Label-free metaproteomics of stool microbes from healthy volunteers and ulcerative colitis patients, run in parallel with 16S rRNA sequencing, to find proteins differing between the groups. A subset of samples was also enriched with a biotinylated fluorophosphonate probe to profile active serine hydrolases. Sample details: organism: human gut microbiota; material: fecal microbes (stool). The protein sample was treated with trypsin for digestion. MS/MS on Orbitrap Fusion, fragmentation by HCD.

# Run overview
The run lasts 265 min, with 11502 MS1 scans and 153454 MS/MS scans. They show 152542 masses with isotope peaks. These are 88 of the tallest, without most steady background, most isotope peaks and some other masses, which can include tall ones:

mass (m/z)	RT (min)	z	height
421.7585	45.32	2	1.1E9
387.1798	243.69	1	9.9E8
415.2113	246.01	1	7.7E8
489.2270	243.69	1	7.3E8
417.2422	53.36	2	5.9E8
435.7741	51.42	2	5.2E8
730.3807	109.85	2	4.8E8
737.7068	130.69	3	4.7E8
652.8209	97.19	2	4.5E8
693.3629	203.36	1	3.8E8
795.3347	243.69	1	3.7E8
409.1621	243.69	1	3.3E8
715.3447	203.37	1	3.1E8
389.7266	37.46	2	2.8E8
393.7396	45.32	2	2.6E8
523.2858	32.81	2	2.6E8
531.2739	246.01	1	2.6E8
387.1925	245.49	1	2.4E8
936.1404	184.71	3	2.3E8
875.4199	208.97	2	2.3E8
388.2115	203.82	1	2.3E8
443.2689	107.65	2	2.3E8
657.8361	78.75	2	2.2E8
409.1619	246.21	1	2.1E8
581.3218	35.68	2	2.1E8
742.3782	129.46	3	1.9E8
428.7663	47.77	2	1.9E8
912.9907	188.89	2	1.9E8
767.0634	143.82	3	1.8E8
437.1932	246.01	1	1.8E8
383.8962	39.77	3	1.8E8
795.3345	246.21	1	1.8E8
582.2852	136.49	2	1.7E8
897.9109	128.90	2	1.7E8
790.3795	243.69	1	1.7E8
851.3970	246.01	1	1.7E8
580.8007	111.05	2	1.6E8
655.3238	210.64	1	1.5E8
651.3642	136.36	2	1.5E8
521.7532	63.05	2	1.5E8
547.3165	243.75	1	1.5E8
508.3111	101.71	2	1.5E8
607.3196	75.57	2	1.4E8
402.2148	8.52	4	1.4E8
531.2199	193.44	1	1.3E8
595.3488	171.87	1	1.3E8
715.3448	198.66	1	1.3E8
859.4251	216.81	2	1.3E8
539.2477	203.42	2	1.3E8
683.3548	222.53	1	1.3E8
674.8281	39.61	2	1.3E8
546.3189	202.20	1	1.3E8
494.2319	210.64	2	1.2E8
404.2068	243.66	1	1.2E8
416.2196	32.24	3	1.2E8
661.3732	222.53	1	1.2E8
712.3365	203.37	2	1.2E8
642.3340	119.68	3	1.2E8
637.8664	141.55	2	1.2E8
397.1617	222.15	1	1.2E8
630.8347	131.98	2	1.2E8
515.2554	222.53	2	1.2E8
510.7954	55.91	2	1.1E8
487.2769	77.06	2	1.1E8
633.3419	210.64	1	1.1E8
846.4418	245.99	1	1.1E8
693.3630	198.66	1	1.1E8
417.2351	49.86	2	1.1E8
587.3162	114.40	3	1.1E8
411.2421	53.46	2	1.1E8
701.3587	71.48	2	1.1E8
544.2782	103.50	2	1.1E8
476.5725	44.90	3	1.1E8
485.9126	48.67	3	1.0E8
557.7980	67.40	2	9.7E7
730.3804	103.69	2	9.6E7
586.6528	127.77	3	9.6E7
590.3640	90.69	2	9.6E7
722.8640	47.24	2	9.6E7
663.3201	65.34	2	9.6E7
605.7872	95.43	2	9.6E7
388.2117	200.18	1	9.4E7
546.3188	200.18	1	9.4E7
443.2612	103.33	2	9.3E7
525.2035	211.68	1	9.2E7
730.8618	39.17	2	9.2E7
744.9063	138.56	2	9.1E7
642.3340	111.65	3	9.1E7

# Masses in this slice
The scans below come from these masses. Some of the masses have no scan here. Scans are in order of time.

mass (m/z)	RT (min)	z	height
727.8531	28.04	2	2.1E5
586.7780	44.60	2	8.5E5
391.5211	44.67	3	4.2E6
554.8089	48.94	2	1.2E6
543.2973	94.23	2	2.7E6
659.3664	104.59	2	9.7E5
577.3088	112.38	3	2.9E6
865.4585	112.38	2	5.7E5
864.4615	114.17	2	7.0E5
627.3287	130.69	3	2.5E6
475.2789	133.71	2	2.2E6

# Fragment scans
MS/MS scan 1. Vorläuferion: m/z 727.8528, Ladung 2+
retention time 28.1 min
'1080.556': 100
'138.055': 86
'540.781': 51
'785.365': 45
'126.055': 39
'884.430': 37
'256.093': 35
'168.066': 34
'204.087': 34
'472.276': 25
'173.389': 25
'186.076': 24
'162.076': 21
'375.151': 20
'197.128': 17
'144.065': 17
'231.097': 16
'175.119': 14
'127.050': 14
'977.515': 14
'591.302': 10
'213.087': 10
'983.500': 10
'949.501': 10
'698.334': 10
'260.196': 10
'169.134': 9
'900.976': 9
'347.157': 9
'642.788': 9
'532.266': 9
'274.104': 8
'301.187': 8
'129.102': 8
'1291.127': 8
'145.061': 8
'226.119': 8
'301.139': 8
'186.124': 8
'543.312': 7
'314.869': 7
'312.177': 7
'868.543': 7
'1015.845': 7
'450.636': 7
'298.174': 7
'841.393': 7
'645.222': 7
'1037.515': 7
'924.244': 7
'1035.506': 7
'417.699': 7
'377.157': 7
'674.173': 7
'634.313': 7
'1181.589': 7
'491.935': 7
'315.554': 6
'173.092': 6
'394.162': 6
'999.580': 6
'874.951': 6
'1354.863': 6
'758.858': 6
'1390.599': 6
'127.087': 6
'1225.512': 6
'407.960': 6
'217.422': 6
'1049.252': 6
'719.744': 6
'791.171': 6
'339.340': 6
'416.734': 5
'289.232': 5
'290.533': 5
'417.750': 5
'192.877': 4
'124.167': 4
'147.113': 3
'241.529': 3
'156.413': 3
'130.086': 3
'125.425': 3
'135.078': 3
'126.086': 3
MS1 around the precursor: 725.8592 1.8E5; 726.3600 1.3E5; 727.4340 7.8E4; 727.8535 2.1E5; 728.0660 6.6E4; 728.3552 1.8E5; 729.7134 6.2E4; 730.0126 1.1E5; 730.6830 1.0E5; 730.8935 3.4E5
Ranking:
#1 (+43.01)-TETPVVSNNSAHR 90%
Ion assignments: 145.061 (b1) | 175.119 (y1) | 256.093 (b2-H2O) | 274.104 (b2) | 298.174 (int. TPV) | 312.177 (y2) | 347.157 (a3) | 375.151 (b3) | 532.266 (y10-NH3++) | 540.781 (y10++) | 591.302 (y11++) | 698.334 (y6) | 785.365 (y7) | 884.430 (y8) | 983.500 (y9) | 1080.556 (y10)

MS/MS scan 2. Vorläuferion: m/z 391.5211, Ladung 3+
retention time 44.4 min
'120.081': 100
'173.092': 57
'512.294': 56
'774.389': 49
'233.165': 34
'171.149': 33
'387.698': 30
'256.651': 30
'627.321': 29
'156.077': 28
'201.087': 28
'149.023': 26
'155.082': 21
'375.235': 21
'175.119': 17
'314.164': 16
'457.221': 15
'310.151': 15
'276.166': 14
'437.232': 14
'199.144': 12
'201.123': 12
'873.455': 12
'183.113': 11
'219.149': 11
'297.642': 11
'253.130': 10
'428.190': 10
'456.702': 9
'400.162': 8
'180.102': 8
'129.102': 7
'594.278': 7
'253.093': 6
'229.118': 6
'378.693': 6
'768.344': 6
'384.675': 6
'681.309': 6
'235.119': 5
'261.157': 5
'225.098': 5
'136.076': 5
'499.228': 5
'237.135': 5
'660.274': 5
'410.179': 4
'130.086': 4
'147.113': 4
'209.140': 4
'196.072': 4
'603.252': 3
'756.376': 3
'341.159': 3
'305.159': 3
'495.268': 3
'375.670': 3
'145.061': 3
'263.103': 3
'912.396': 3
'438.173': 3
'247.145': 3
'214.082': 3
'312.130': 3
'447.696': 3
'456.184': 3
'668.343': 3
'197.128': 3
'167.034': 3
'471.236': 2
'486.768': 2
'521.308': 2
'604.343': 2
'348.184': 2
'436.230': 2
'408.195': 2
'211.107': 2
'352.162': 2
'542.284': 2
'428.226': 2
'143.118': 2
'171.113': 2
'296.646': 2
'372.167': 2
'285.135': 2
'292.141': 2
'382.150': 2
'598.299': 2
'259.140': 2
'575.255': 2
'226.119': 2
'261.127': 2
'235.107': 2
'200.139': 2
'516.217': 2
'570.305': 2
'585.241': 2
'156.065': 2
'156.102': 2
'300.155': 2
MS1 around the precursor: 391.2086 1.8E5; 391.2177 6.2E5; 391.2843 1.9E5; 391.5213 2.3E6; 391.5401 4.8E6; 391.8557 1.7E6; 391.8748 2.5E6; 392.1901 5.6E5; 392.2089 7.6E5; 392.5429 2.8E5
Ranking:
#1 FIGSSSHFGPH 99%
Ion assignments: 120.081 (F immonium) | 156.077 (y1) | 233.165 (a2) | 235.119 (y2-H2O) | 253.130 (y2) | 261.157 (b2) | 292.141 (y3-H2O) | 297.642 (y5++) | 310.151 (y3) | 312.130 (int. SSH) | 341.159 (y6++) | 372.167 (int. SHF) | 375.670 (y7-H2O++) | 384.675 (y7++) | 428.190 (y8++) | 447.696 (y9-H2O++) | 456.702 (y9++) | 457.221 (y4) | 594.278 (y5) | 681.309 (y6) | 768.344 (y7) | 912.396 (y9)

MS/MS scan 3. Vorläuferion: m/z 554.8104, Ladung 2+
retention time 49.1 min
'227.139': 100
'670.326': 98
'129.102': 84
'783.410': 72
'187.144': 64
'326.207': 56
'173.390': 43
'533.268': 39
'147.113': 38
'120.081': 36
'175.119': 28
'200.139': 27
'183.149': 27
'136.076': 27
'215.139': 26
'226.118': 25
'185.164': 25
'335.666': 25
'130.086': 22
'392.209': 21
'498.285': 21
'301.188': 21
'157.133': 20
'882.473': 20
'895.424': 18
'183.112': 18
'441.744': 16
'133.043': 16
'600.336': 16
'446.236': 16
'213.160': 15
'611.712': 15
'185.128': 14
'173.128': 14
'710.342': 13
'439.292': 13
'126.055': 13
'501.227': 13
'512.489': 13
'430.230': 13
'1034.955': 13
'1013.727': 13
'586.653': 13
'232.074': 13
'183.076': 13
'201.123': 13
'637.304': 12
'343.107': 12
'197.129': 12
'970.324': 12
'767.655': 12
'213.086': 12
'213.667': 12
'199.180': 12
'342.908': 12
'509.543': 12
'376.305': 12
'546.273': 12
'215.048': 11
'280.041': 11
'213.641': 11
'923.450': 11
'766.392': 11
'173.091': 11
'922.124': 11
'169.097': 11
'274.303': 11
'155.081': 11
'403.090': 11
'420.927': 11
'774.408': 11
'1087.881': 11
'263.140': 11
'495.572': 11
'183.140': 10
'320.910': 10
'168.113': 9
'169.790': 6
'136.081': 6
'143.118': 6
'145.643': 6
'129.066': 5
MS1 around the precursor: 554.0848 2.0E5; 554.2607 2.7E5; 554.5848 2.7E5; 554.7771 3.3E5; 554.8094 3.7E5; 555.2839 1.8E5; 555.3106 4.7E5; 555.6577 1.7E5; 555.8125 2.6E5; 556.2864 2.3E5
Ranking:
#1 (+42.01)-ALVLHSGAGNK 99%
Ion assignments: 129.102 (y1-H2O) | 130.086 (y1-NH3) | 147.113 (y1) | 227.139 (b2) | 326.207 (b3) | 335.666 (y7++) | 392.209 (y8++) | 439.292 (b4) | 441.744 (y9++) | 446.236 (y5) | 498.285 (y10++) | 533.268 (y6) | 670.326 (y7) | 766.392 (y8-NH3) | 783.410 (y8) | 882.473 (y9)

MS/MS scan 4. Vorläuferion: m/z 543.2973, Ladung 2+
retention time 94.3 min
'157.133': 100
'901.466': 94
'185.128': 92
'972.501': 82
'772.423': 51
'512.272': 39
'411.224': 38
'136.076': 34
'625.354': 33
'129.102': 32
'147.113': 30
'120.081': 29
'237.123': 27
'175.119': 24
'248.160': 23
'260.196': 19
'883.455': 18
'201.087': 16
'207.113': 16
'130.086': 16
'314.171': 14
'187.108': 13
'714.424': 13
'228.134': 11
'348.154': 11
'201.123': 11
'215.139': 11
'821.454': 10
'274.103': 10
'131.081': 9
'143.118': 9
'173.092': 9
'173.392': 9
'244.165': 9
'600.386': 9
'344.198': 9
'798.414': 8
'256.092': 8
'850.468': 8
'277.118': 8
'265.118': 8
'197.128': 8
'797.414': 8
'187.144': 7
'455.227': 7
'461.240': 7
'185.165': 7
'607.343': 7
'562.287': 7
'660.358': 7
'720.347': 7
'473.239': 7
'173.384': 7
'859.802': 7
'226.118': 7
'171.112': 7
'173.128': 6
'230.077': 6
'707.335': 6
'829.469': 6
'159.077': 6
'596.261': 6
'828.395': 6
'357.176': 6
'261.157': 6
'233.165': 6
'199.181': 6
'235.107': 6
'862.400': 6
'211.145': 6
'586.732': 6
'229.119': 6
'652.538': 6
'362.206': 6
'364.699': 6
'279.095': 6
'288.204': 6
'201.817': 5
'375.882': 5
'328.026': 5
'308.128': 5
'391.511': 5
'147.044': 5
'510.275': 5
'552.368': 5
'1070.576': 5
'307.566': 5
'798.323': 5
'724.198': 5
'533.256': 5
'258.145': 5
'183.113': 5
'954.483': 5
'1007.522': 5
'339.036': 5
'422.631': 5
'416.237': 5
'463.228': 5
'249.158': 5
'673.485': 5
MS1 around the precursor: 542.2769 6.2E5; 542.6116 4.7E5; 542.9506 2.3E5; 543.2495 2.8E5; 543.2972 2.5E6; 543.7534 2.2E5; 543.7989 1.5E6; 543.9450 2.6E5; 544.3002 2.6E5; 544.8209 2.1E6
Ranking:
#1 IAEFLTYTK 99%
Ion assignments: 120.081 (F immonium) | 129.102 (y1-H2O) | 130.086 (y1-NH3) | 136.076 (Y immonium) | 147.113 (y1) | 157.133 (a2) | 173.092 (int. AE-CO) | 185.128 (b2) | 187.144 (int. LT-CO) | 197.128 (int. LT-H2O) | 201.087 (int. AE) | 215.139 (int. LT) | 233.165 (int. FL-CO) | 237.123 (int. TY-CO) | 248.160 (y2) | 261.157 (int. FL) | 265.118 (int. TY) | 277.118 (int. EF) | 314.171 (b3) | 344.198 (int. FLT-H2O) | 348.154 (int. AEF) | 362.206 (int. FLT) | 411.224 (y3) | 461.240 (b4) | 512.272 (y4) | 607.343 (y5-H2O) | 625.354 (y5) | 772.423 (y6) | 883.455 (y7-H2O) | 901.466 (y7) | 972.501 (y8)

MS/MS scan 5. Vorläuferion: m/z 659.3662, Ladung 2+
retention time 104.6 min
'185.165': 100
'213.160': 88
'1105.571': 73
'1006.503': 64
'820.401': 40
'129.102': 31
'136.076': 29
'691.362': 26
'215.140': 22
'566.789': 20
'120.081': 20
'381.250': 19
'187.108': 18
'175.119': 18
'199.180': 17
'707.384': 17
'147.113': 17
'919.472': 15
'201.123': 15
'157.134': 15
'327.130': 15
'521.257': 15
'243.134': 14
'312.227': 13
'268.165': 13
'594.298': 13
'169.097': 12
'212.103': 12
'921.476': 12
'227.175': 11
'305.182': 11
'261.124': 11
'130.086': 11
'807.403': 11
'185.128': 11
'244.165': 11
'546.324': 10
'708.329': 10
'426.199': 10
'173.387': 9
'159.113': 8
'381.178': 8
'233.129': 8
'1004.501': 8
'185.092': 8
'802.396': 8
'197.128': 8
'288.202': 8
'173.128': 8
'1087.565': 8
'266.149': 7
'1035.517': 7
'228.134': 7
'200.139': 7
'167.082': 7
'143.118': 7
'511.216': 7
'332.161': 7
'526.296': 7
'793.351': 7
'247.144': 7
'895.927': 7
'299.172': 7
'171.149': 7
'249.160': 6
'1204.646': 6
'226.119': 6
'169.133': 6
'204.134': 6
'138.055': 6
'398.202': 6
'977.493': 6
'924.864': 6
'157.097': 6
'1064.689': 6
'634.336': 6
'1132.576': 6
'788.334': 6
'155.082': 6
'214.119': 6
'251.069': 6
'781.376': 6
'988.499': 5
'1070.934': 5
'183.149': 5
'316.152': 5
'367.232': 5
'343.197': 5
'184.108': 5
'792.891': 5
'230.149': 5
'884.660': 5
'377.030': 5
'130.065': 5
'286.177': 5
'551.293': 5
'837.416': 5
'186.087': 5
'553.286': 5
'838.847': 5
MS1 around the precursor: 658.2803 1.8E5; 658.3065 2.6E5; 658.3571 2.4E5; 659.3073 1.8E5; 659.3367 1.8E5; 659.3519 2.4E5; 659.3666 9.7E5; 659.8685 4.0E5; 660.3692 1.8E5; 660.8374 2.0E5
Ranking:
#1 IVVSVEGLTDGTK 99%
Ion assignments: 129.102 (y1-H2O) | 130.086 (y1-NH3) | 147.113 (y1) | 159.113 (int. VS-CO) | 169.097 (int. VS-H2O) | 185.165 (a2) | 187.108 (int. VS) | 197.128 (int. LT-H2O) | 213.160 (b2) | 215.140 (int. LT) | 230.149 (y2-H2O) | 268.165 (int. VVS-H2O) | 286.177 (int. VVS) | 305.182 (y3) | 312.227 (b3) | 316.152 (int. SVE) | 381.250 (b4-H2O) | 521.257 (y5) | 553.286 (y11++) | 634.336 (y6) | 691.362 (y7) | 802.396 (y8-H2O) | 820.401 (y8) | 919.472 (y9) | 988.499 (y10-H2O) | 1006.503 (y10) | 1087.565 (y11-H2O) | 1105.571 (y11) | 1204.646 (y12)

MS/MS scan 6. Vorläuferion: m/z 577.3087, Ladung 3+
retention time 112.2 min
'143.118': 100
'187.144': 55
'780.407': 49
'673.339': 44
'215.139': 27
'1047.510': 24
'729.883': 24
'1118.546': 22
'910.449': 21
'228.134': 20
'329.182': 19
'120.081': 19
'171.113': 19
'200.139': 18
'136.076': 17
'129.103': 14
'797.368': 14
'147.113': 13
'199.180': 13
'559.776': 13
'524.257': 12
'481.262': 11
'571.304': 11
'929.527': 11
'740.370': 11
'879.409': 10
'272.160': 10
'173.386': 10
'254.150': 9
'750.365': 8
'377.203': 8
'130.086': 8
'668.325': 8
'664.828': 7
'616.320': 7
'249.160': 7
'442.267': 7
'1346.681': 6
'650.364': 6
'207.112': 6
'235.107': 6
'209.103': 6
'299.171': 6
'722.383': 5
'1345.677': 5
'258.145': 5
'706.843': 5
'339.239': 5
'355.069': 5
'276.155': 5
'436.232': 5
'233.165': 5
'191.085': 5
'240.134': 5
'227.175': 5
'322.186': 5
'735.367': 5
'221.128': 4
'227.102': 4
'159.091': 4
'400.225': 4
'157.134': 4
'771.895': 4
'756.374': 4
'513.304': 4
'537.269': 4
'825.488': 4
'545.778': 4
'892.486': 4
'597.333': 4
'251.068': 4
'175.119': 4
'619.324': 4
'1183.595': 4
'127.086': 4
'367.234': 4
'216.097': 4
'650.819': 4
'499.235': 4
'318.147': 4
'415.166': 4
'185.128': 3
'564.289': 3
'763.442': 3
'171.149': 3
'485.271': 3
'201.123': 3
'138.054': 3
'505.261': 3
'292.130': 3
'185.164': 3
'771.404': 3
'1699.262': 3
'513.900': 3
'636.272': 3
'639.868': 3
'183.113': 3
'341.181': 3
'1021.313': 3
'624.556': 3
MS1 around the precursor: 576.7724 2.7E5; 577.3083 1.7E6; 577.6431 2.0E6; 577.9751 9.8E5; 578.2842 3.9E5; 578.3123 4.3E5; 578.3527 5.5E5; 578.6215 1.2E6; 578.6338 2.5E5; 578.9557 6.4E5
Ranking:
#1 GITINIAHIEYQTEK 99%
Ion assignments: 129.103 (y1-H2O) | 130.086 (y1-NH3) | 136.076 (Y immonium) | 143.118 (a2) | 147.113 (y1) | 157.134 (int. IA-CO) | 171.113 (b2) | 185.128 (int. IA) | 187.144 (int. IT-CO) | 200.139 (int. IN-CO) | 209.103 (int. AH) | 215.139 (int. IT) | 228.134 (int. IN) | 254.150 (b3-H2O) | 258.145 (y2-H2O) | 272.160 (b3) | 276.155 (y2) | 292.130 (int. YQ) | 299.171 (int. NIA) | 322.186 (int. IAH) | 329.182 (int. TIN) | 367.234 (b4-H2O) | 377.203 (y3) | 436.232 (int. NIAH) | 442.267 (int. ITIN) | 505.261 (y4) | 524.257 (y8++) | 559.776 (y9++) | 571.304 (precursor-H2O+++) | 616.320 (y10++) | 664.828 (y11-NH3++) | 668.325 (y5) | 673.339 (y11++) | 729.883 (y12++) | 771.404 (y13-H2O++) | 771.895 (y13-NH3++) | 780.407 (y13++) | 797.368 (y6) | 910.449 (y7) | 1047.510 (y8) | 1118.546 (y9) | 1345.677 (y11) | 1346.681 (y11 13C)

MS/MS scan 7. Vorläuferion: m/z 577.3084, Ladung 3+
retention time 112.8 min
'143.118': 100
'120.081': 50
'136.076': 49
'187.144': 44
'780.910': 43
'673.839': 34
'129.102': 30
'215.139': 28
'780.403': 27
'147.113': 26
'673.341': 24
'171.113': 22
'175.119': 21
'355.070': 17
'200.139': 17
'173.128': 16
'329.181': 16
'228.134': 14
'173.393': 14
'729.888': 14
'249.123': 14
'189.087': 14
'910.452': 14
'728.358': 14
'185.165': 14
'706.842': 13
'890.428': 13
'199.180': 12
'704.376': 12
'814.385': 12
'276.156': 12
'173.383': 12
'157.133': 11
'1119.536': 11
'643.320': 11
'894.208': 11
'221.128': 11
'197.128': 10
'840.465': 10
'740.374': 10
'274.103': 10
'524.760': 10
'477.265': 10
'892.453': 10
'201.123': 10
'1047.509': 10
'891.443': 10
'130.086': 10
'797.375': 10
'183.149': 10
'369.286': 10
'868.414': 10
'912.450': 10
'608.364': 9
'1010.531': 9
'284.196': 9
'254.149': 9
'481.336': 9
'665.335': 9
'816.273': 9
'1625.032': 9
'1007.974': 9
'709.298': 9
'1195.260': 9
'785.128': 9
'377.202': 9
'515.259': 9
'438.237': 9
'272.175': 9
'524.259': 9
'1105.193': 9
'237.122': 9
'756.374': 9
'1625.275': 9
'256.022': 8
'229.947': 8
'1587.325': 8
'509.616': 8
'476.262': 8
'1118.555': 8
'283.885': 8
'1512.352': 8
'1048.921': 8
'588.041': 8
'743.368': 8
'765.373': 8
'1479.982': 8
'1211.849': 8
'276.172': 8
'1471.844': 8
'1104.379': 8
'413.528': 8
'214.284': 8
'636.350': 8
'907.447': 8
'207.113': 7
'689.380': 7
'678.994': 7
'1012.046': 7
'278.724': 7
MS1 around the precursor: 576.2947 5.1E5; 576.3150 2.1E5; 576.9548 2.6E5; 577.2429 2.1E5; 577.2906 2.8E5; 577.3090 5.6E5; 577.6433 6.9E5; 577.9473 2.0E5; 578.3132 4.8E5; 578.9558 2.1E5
The same precursor as scan 6. Shared peaks include scan 6's y6, y7, y8, y8++, y9, y11++, y12++ and y13++.
Ranking:
#1 GITINIAHIEYQTEK 99%
Ion assignments: 129.102 (y1-H2O) | 130.086 (y1-NH3) | 136.076 (Y immonium) | 143.118 (a2) | 147.113 (y1) | 171.113 (b2) | 254.149 (b3-H2O) | 276.156 (y2) | 329.181 (int. TIN) | 377.202 (y3) | 515.259 (y8-H2O++) | 524.259 (y8++) | 524.760 (y8++ 13C) | 673.341 (y11++) | 673.839 (y11++ 13C) | 729.888 (y12++) | 780.403 (y13++) | 780.910 (y13++ 13C) | 797.375 (y6) | 910.452 (y7) | 1047.509 (y8) | 1118.555 (y9)

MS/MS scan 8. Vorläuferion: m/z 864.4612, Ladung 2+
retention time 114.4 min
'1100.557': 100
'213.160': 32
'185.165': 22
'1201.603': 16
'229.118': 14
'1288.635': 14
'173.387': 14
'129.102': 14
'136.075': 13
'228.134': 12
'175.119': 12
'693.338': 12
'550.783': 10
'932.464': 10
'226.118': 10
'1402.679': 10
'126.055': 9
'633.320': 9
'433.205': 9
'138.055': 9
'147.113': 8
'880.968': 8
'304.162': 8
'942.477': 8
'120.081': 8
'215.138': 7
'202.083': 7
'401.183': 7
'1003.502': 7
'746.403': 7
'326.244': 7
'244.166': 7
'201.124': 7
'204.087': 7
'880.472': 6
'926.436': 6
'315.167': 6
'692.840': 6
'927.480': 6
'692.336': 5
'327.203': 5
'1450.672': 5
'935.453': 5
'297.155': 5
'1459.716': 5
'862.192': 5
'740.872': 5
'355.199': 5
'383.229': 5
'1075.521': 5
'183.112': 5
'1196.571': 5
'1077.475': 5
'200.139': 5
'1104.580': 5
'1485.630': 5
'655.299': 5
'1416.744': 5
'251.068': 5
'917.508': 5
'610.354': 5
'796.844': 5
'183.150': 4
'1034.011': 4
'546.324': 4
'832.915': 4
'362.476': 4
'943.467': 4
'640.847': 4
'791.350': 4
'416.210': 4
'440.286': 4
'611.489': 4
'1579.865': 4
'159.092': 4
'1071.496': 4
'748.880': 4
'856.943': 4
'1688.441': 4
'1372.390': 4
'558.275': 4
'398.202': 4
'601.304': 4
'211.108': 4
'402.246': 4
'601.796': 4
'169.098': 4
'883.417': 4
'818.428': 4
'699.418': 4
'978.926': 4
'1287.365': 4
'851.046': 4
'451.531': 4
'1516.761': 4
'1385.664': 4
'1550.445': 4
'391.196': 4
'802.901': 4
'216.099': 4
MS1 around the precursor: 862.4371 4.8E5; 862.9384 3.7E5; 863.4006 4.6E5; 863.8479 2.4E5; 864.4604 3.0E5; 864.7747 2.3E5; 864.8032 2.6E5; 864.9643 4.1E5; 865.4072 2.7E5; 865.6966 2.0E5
Ranking:
#1 LVLNSTPAGELTVEER 99%
Ion assignments: 169.098 (int. PA) | 175.119 (y1) | 183.112 (int. TV-H2O) | 185.165 (a2) | 200.139 (int. LN-CO) | 201.124 (int. TV) | 202.083 (int. NS) | 211.108 (int. VE-H2O) | 213.160 (b2) | 215.138 (int. LT) | 226.118 (int. PAG) | 228.134 (int. LN) | 229.118 (int. VE) | 297.155 (int. LNS-H2O) | 304.162 (y2) | 315.167 (int. LNS) | 326.244 (b3) | 327.203 (int. VLN) | 416.210 (int. LNST) | 433.205 (y3) | 440.286 (b4) | 550.783 (y10++) | 601.304 (y11++) | 610.354 (b6-H2O) | 633.320 (y5) | 692.840 (y13-H2O++) | 693.338 (y13-NH3++) | 746.403 (y6) | 932.464 (y8) | 1003.502 (y9) | 1100.557 (y10) | 1201.603 (y11) | 1288.635 (y12) | 1385.664 (y13-NH3) | 1402.679 (y13)

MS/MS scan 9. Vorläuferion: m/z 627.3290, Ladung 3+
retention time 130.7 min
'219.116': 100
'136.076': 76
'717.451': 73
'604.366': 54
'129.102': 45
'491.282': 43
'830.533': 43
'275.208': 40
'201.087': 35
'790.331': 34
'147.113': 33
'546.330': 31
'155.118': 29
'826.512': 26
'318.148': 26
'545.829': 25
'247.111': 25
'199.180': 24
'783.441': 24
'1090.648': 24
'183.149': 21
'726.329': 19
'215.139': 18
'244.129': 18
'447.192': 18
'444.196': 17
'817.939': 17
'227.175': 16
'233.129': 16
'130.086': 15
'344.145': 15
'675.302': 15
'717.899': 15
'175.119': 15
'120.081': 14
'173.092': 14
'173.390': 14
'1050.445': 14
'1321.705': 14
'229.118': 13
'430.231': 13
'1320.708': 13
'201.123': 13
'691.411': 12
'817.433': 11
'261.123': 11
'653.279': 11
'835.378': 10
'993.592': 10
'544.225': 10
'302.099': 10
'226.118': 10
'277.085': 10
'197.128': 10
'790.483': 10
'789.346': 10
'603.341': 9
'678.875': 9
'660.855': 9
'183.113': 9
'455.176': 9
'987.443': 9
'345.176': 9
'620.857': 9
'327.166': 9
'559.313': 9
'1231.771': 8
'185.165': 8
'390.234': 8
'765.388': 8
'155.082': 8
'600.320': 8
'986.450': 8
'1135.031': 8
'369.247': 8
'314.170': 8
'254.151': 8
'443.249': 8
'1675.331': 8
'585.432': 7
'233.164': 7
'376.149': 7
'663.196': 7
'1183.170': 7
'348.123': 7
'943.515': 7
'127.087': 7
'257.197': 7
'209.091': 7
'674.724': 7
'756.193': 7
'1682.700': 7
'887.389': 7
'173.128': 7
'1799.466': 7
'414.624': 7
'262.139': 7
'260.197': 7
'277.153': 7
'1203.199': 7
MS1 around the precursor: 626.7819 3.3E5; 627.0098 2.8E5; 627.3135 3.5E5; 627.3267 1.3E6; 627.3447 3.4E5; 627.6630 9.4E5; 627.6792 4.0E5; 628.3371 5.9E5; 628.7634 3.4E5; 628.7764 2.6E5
Ranking:
#1 M(+15.99)VAELDDPYILITDKK 90%
Ion assignments: 129.102 (y1-H2O) | 130.086 (y1-NH3) | 136.076 (Y immonium) | 147.113 (y1) | 173.092 (int. AE-CO) | 183.113 (b2-CH4SO) | 197.128 (int. IT-H2O) | 199.180 (int. IL-CO) | 201.087 (int. AE) | 201.123 (int. LD-CO) | 215.139 (int. IT) | 219.116 (a2) | 227.175 (int. IL) | 229.118 (int. LD) | 233.129 (int. PY-CO) | 244.129 (int. DK) | 247.111 (b2) | 254.151 (b3-CH4SO) | 257.197 (y2-H2O) | 261.123 (int. PY) | 275.208 (y2) | 277.153 (int. YI) | 314.170 (int. AEL) | 318.148 (b3) | 327.166 (int. TDK-H2O) | 344.145 (int. LDD) | 345.176 (int. TDK) | 376.149 (int. DPY) | 390.234 (y3) | 443.249 (int. LITD) | 447.192 (b4) | 491.282 (y4) | 545.829 (y9++) | 546.330 (y9++ 13C) | 603.341 (y10++) | 604.366 (y5) | 660.855 (y11++) | 675.302 (b6) | 717.451 (y6) | 726.329 (b7-CH4SO) | 790.331 (b7) | 817.433 (y14++) | 817.939 (y14++ 13C) | 830.533 (y7) | 887.389 (b8) | 986.450 (b9-CH4SO) | 993.592 (y8) | 1050.445 (b9) | 1090.648 (y9) | 1320.708 (y11) | 1321.705 (y11 13C)

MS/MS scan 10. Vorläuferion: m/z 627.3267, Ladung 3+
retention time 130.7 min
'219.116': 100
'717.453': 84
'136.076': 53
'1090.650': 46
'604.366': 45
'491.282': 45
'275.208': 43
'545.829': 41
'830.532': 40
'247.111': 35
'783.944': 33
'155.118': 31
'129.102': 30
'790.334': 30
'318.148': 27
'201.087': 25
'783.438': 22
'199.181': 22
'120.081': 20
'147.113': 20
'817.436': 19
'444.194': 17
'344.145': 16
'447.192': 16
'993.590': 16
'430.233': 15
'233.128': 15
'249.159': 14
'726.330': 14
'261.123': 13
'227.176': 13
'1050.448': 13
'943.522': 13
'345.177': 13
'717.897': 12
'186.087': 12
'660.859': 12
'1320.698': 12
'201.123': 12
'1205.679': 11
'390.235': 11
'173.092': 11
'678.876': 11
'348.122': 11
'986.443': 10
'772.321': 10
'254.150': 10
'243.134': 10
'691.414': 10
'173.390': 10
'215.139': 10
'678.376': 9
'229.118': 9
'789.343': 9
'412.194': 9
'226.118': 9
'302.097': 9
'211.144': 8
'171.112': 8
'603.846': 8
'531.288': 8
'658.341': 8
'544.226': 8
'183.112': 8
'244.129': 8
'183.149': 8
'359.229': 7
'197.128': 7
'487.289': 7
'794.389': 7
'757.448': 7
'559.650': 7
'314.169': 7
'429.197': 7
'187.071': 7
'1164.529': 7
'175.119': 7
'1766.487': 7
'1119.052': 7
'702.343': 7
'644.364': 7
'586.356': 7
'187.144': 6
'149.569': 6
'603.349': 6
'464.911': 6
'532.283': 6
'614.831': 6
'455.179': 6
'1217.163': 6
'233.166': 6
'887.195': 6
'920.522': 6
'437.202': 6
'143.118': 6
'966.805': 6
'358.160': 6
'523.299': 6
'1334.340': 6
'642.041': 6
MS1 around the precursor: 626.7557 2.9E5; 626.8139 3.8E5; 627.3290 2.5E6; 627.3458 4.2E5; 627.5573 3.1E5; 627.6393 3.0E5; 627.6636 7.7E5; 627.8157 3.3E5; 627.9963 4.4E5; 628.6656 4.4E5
Same precursor as scan 9 and at about the same time. Recurring here: scan 9's y7, y8, y9, y9++, y10++, y11, y11++ and y14++.
Ranking:
#1 M(+15.99)VAELDDPYILITDKK 90%
Ion assignments: 129.102 (y1-H2O) | 136.076 (Y immonium) | 143.118 (int. VA-CO) | 147.113 (y1) | 171.112 (int. VA) | 173.092 (int. AE-CO) | 183.112 (b2-CH4SO) | 187.144 (int. IT-CO) | 197.128 (int. IT-H2O) | 199.181 (int. IL-CO) | 201.087 (int. AE) | 201.123 (int. LD-CO) | 215.139 (int. IT) | 219.116 (a2) | 227.176 (int. IL) | 229.118 (int. LD) | 233.128 (int. PY-CO) | 243.134 (int. EL) | 244.129 (int. DK) | 247.111 (b2) | 254.150 (b3-CH4SO) | 261.123 (int. PY) | 275.208 (y2) | 314.169 (int. AEL) | 318.148 (b3) | 344.145 (int. LDD) | 345.177 (int. TDK) | 358.160 (int. ELD) | 359.229 (y6++) | 390.235 (y3) | 429.197 (int. AELD) | 447.192 (b4) | 487.289 (int. PYIL) | 491.282 (y4) | 545.829 (y9++) | 586.356 (y5-H2O) | 603.349 (y10++) | 603.846 (y10++ 13C) | 604.366 (y5) | 660.859 (y11++) | 717.453 (y6) | 726.330 (b7-CH4SO) | 772.321 (b7-H2O) | 790.334 (b7) | 817.436 (y14++) | 830.532 (y7) | 986.443 (b9-CH4SO) | 993.590 (y8) | 1050.448 (b9) | 1090.650 (y9) | 1205.679 (y10) | 1320.698 (y11)

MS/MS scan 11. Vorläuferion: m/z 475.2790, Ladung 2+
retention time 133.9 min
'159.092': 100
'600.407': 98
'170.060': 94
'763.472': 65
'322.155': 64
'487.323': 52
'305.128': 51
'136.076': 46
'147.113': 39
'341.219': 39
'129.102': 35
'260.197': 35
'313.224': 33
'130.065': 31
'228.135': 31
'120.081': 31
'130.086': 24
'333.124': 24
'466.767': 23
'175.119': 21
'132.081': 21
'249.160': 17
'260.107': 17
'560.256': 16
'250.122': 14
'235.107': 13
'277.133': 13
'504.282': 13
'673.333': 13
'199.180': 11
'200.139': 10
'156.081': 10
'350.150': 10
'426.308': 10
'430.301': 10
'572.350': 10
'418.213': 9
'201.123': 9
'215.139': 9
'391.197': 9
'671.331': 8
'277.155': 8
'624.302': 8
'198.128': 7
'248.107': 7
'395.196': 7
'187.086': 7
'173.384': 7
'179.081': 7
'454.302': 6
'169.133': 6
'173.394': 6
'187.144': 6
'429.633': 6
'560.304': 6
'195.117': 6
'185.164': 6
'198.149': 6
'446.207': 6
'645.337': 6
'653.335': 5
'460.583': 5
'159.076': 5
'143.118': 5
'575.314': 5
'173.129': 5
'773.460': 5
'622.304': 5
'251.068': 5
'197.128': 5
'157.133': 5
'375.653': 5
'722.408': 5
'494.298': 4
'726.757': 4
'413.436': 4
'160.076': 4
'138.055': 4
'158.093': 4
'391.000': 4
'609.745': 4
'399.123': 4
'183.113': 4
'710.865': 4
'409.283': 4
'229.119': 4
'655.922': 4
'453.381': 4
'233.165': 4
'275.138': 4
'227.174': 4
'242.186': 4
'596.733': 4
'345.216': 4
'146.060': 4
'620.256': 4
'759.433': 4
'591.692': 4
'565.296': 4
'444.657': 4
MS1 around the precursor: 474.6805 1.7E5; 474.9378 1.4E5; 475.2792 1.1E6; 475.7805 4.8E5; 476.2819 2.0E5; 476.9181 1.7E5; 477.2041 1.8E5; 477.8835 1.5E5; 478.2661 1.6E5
Ranking:
#1 WYIGGLIK 99%
Ion assignments: 129.102 (y1-H2O) | 130.086 (y1-NH3) | 136.076 (Y immonium) | 147.113 (y1) | 159.092 (W immonium) | 228.135 (int. IGG) | 242.186 (y2-H2O) | 260.197 (y2) | 322.155 (a2) | 341.219 (int. IGGL) | 350.150 (b2) | 391.197 (int. YIGG) | 430.301 (y4) | 466.767 (precursor-NH3++) | 487.323 (y5) | 600.407 (y6) | 763.472 (y7)

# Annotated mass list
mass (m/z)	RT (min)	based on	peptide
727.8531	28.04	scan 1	(+43.01)-TETPVVSNNSAHR
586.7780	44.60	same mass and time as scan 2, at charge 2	FIGSSSHFGPH
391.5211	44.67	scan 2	FIGSSSHFGPH
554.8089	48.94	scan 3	(+42.01)-ALVLHSGAGNK
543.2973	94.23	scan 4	IAEFLTYTK
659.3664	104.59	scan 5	IVVSVEGLTDGTK
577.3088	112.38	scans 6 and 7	GITINIAHIEYQTEK
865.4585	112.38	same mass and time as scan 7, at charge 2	GITINIAHIEYQTEK
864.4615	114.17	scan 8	LVLNSTPAGELTVEER
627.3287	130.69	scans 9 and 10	M(+15.99)VAELDDPYILITDKK
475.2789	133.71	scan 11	WYIGGLIK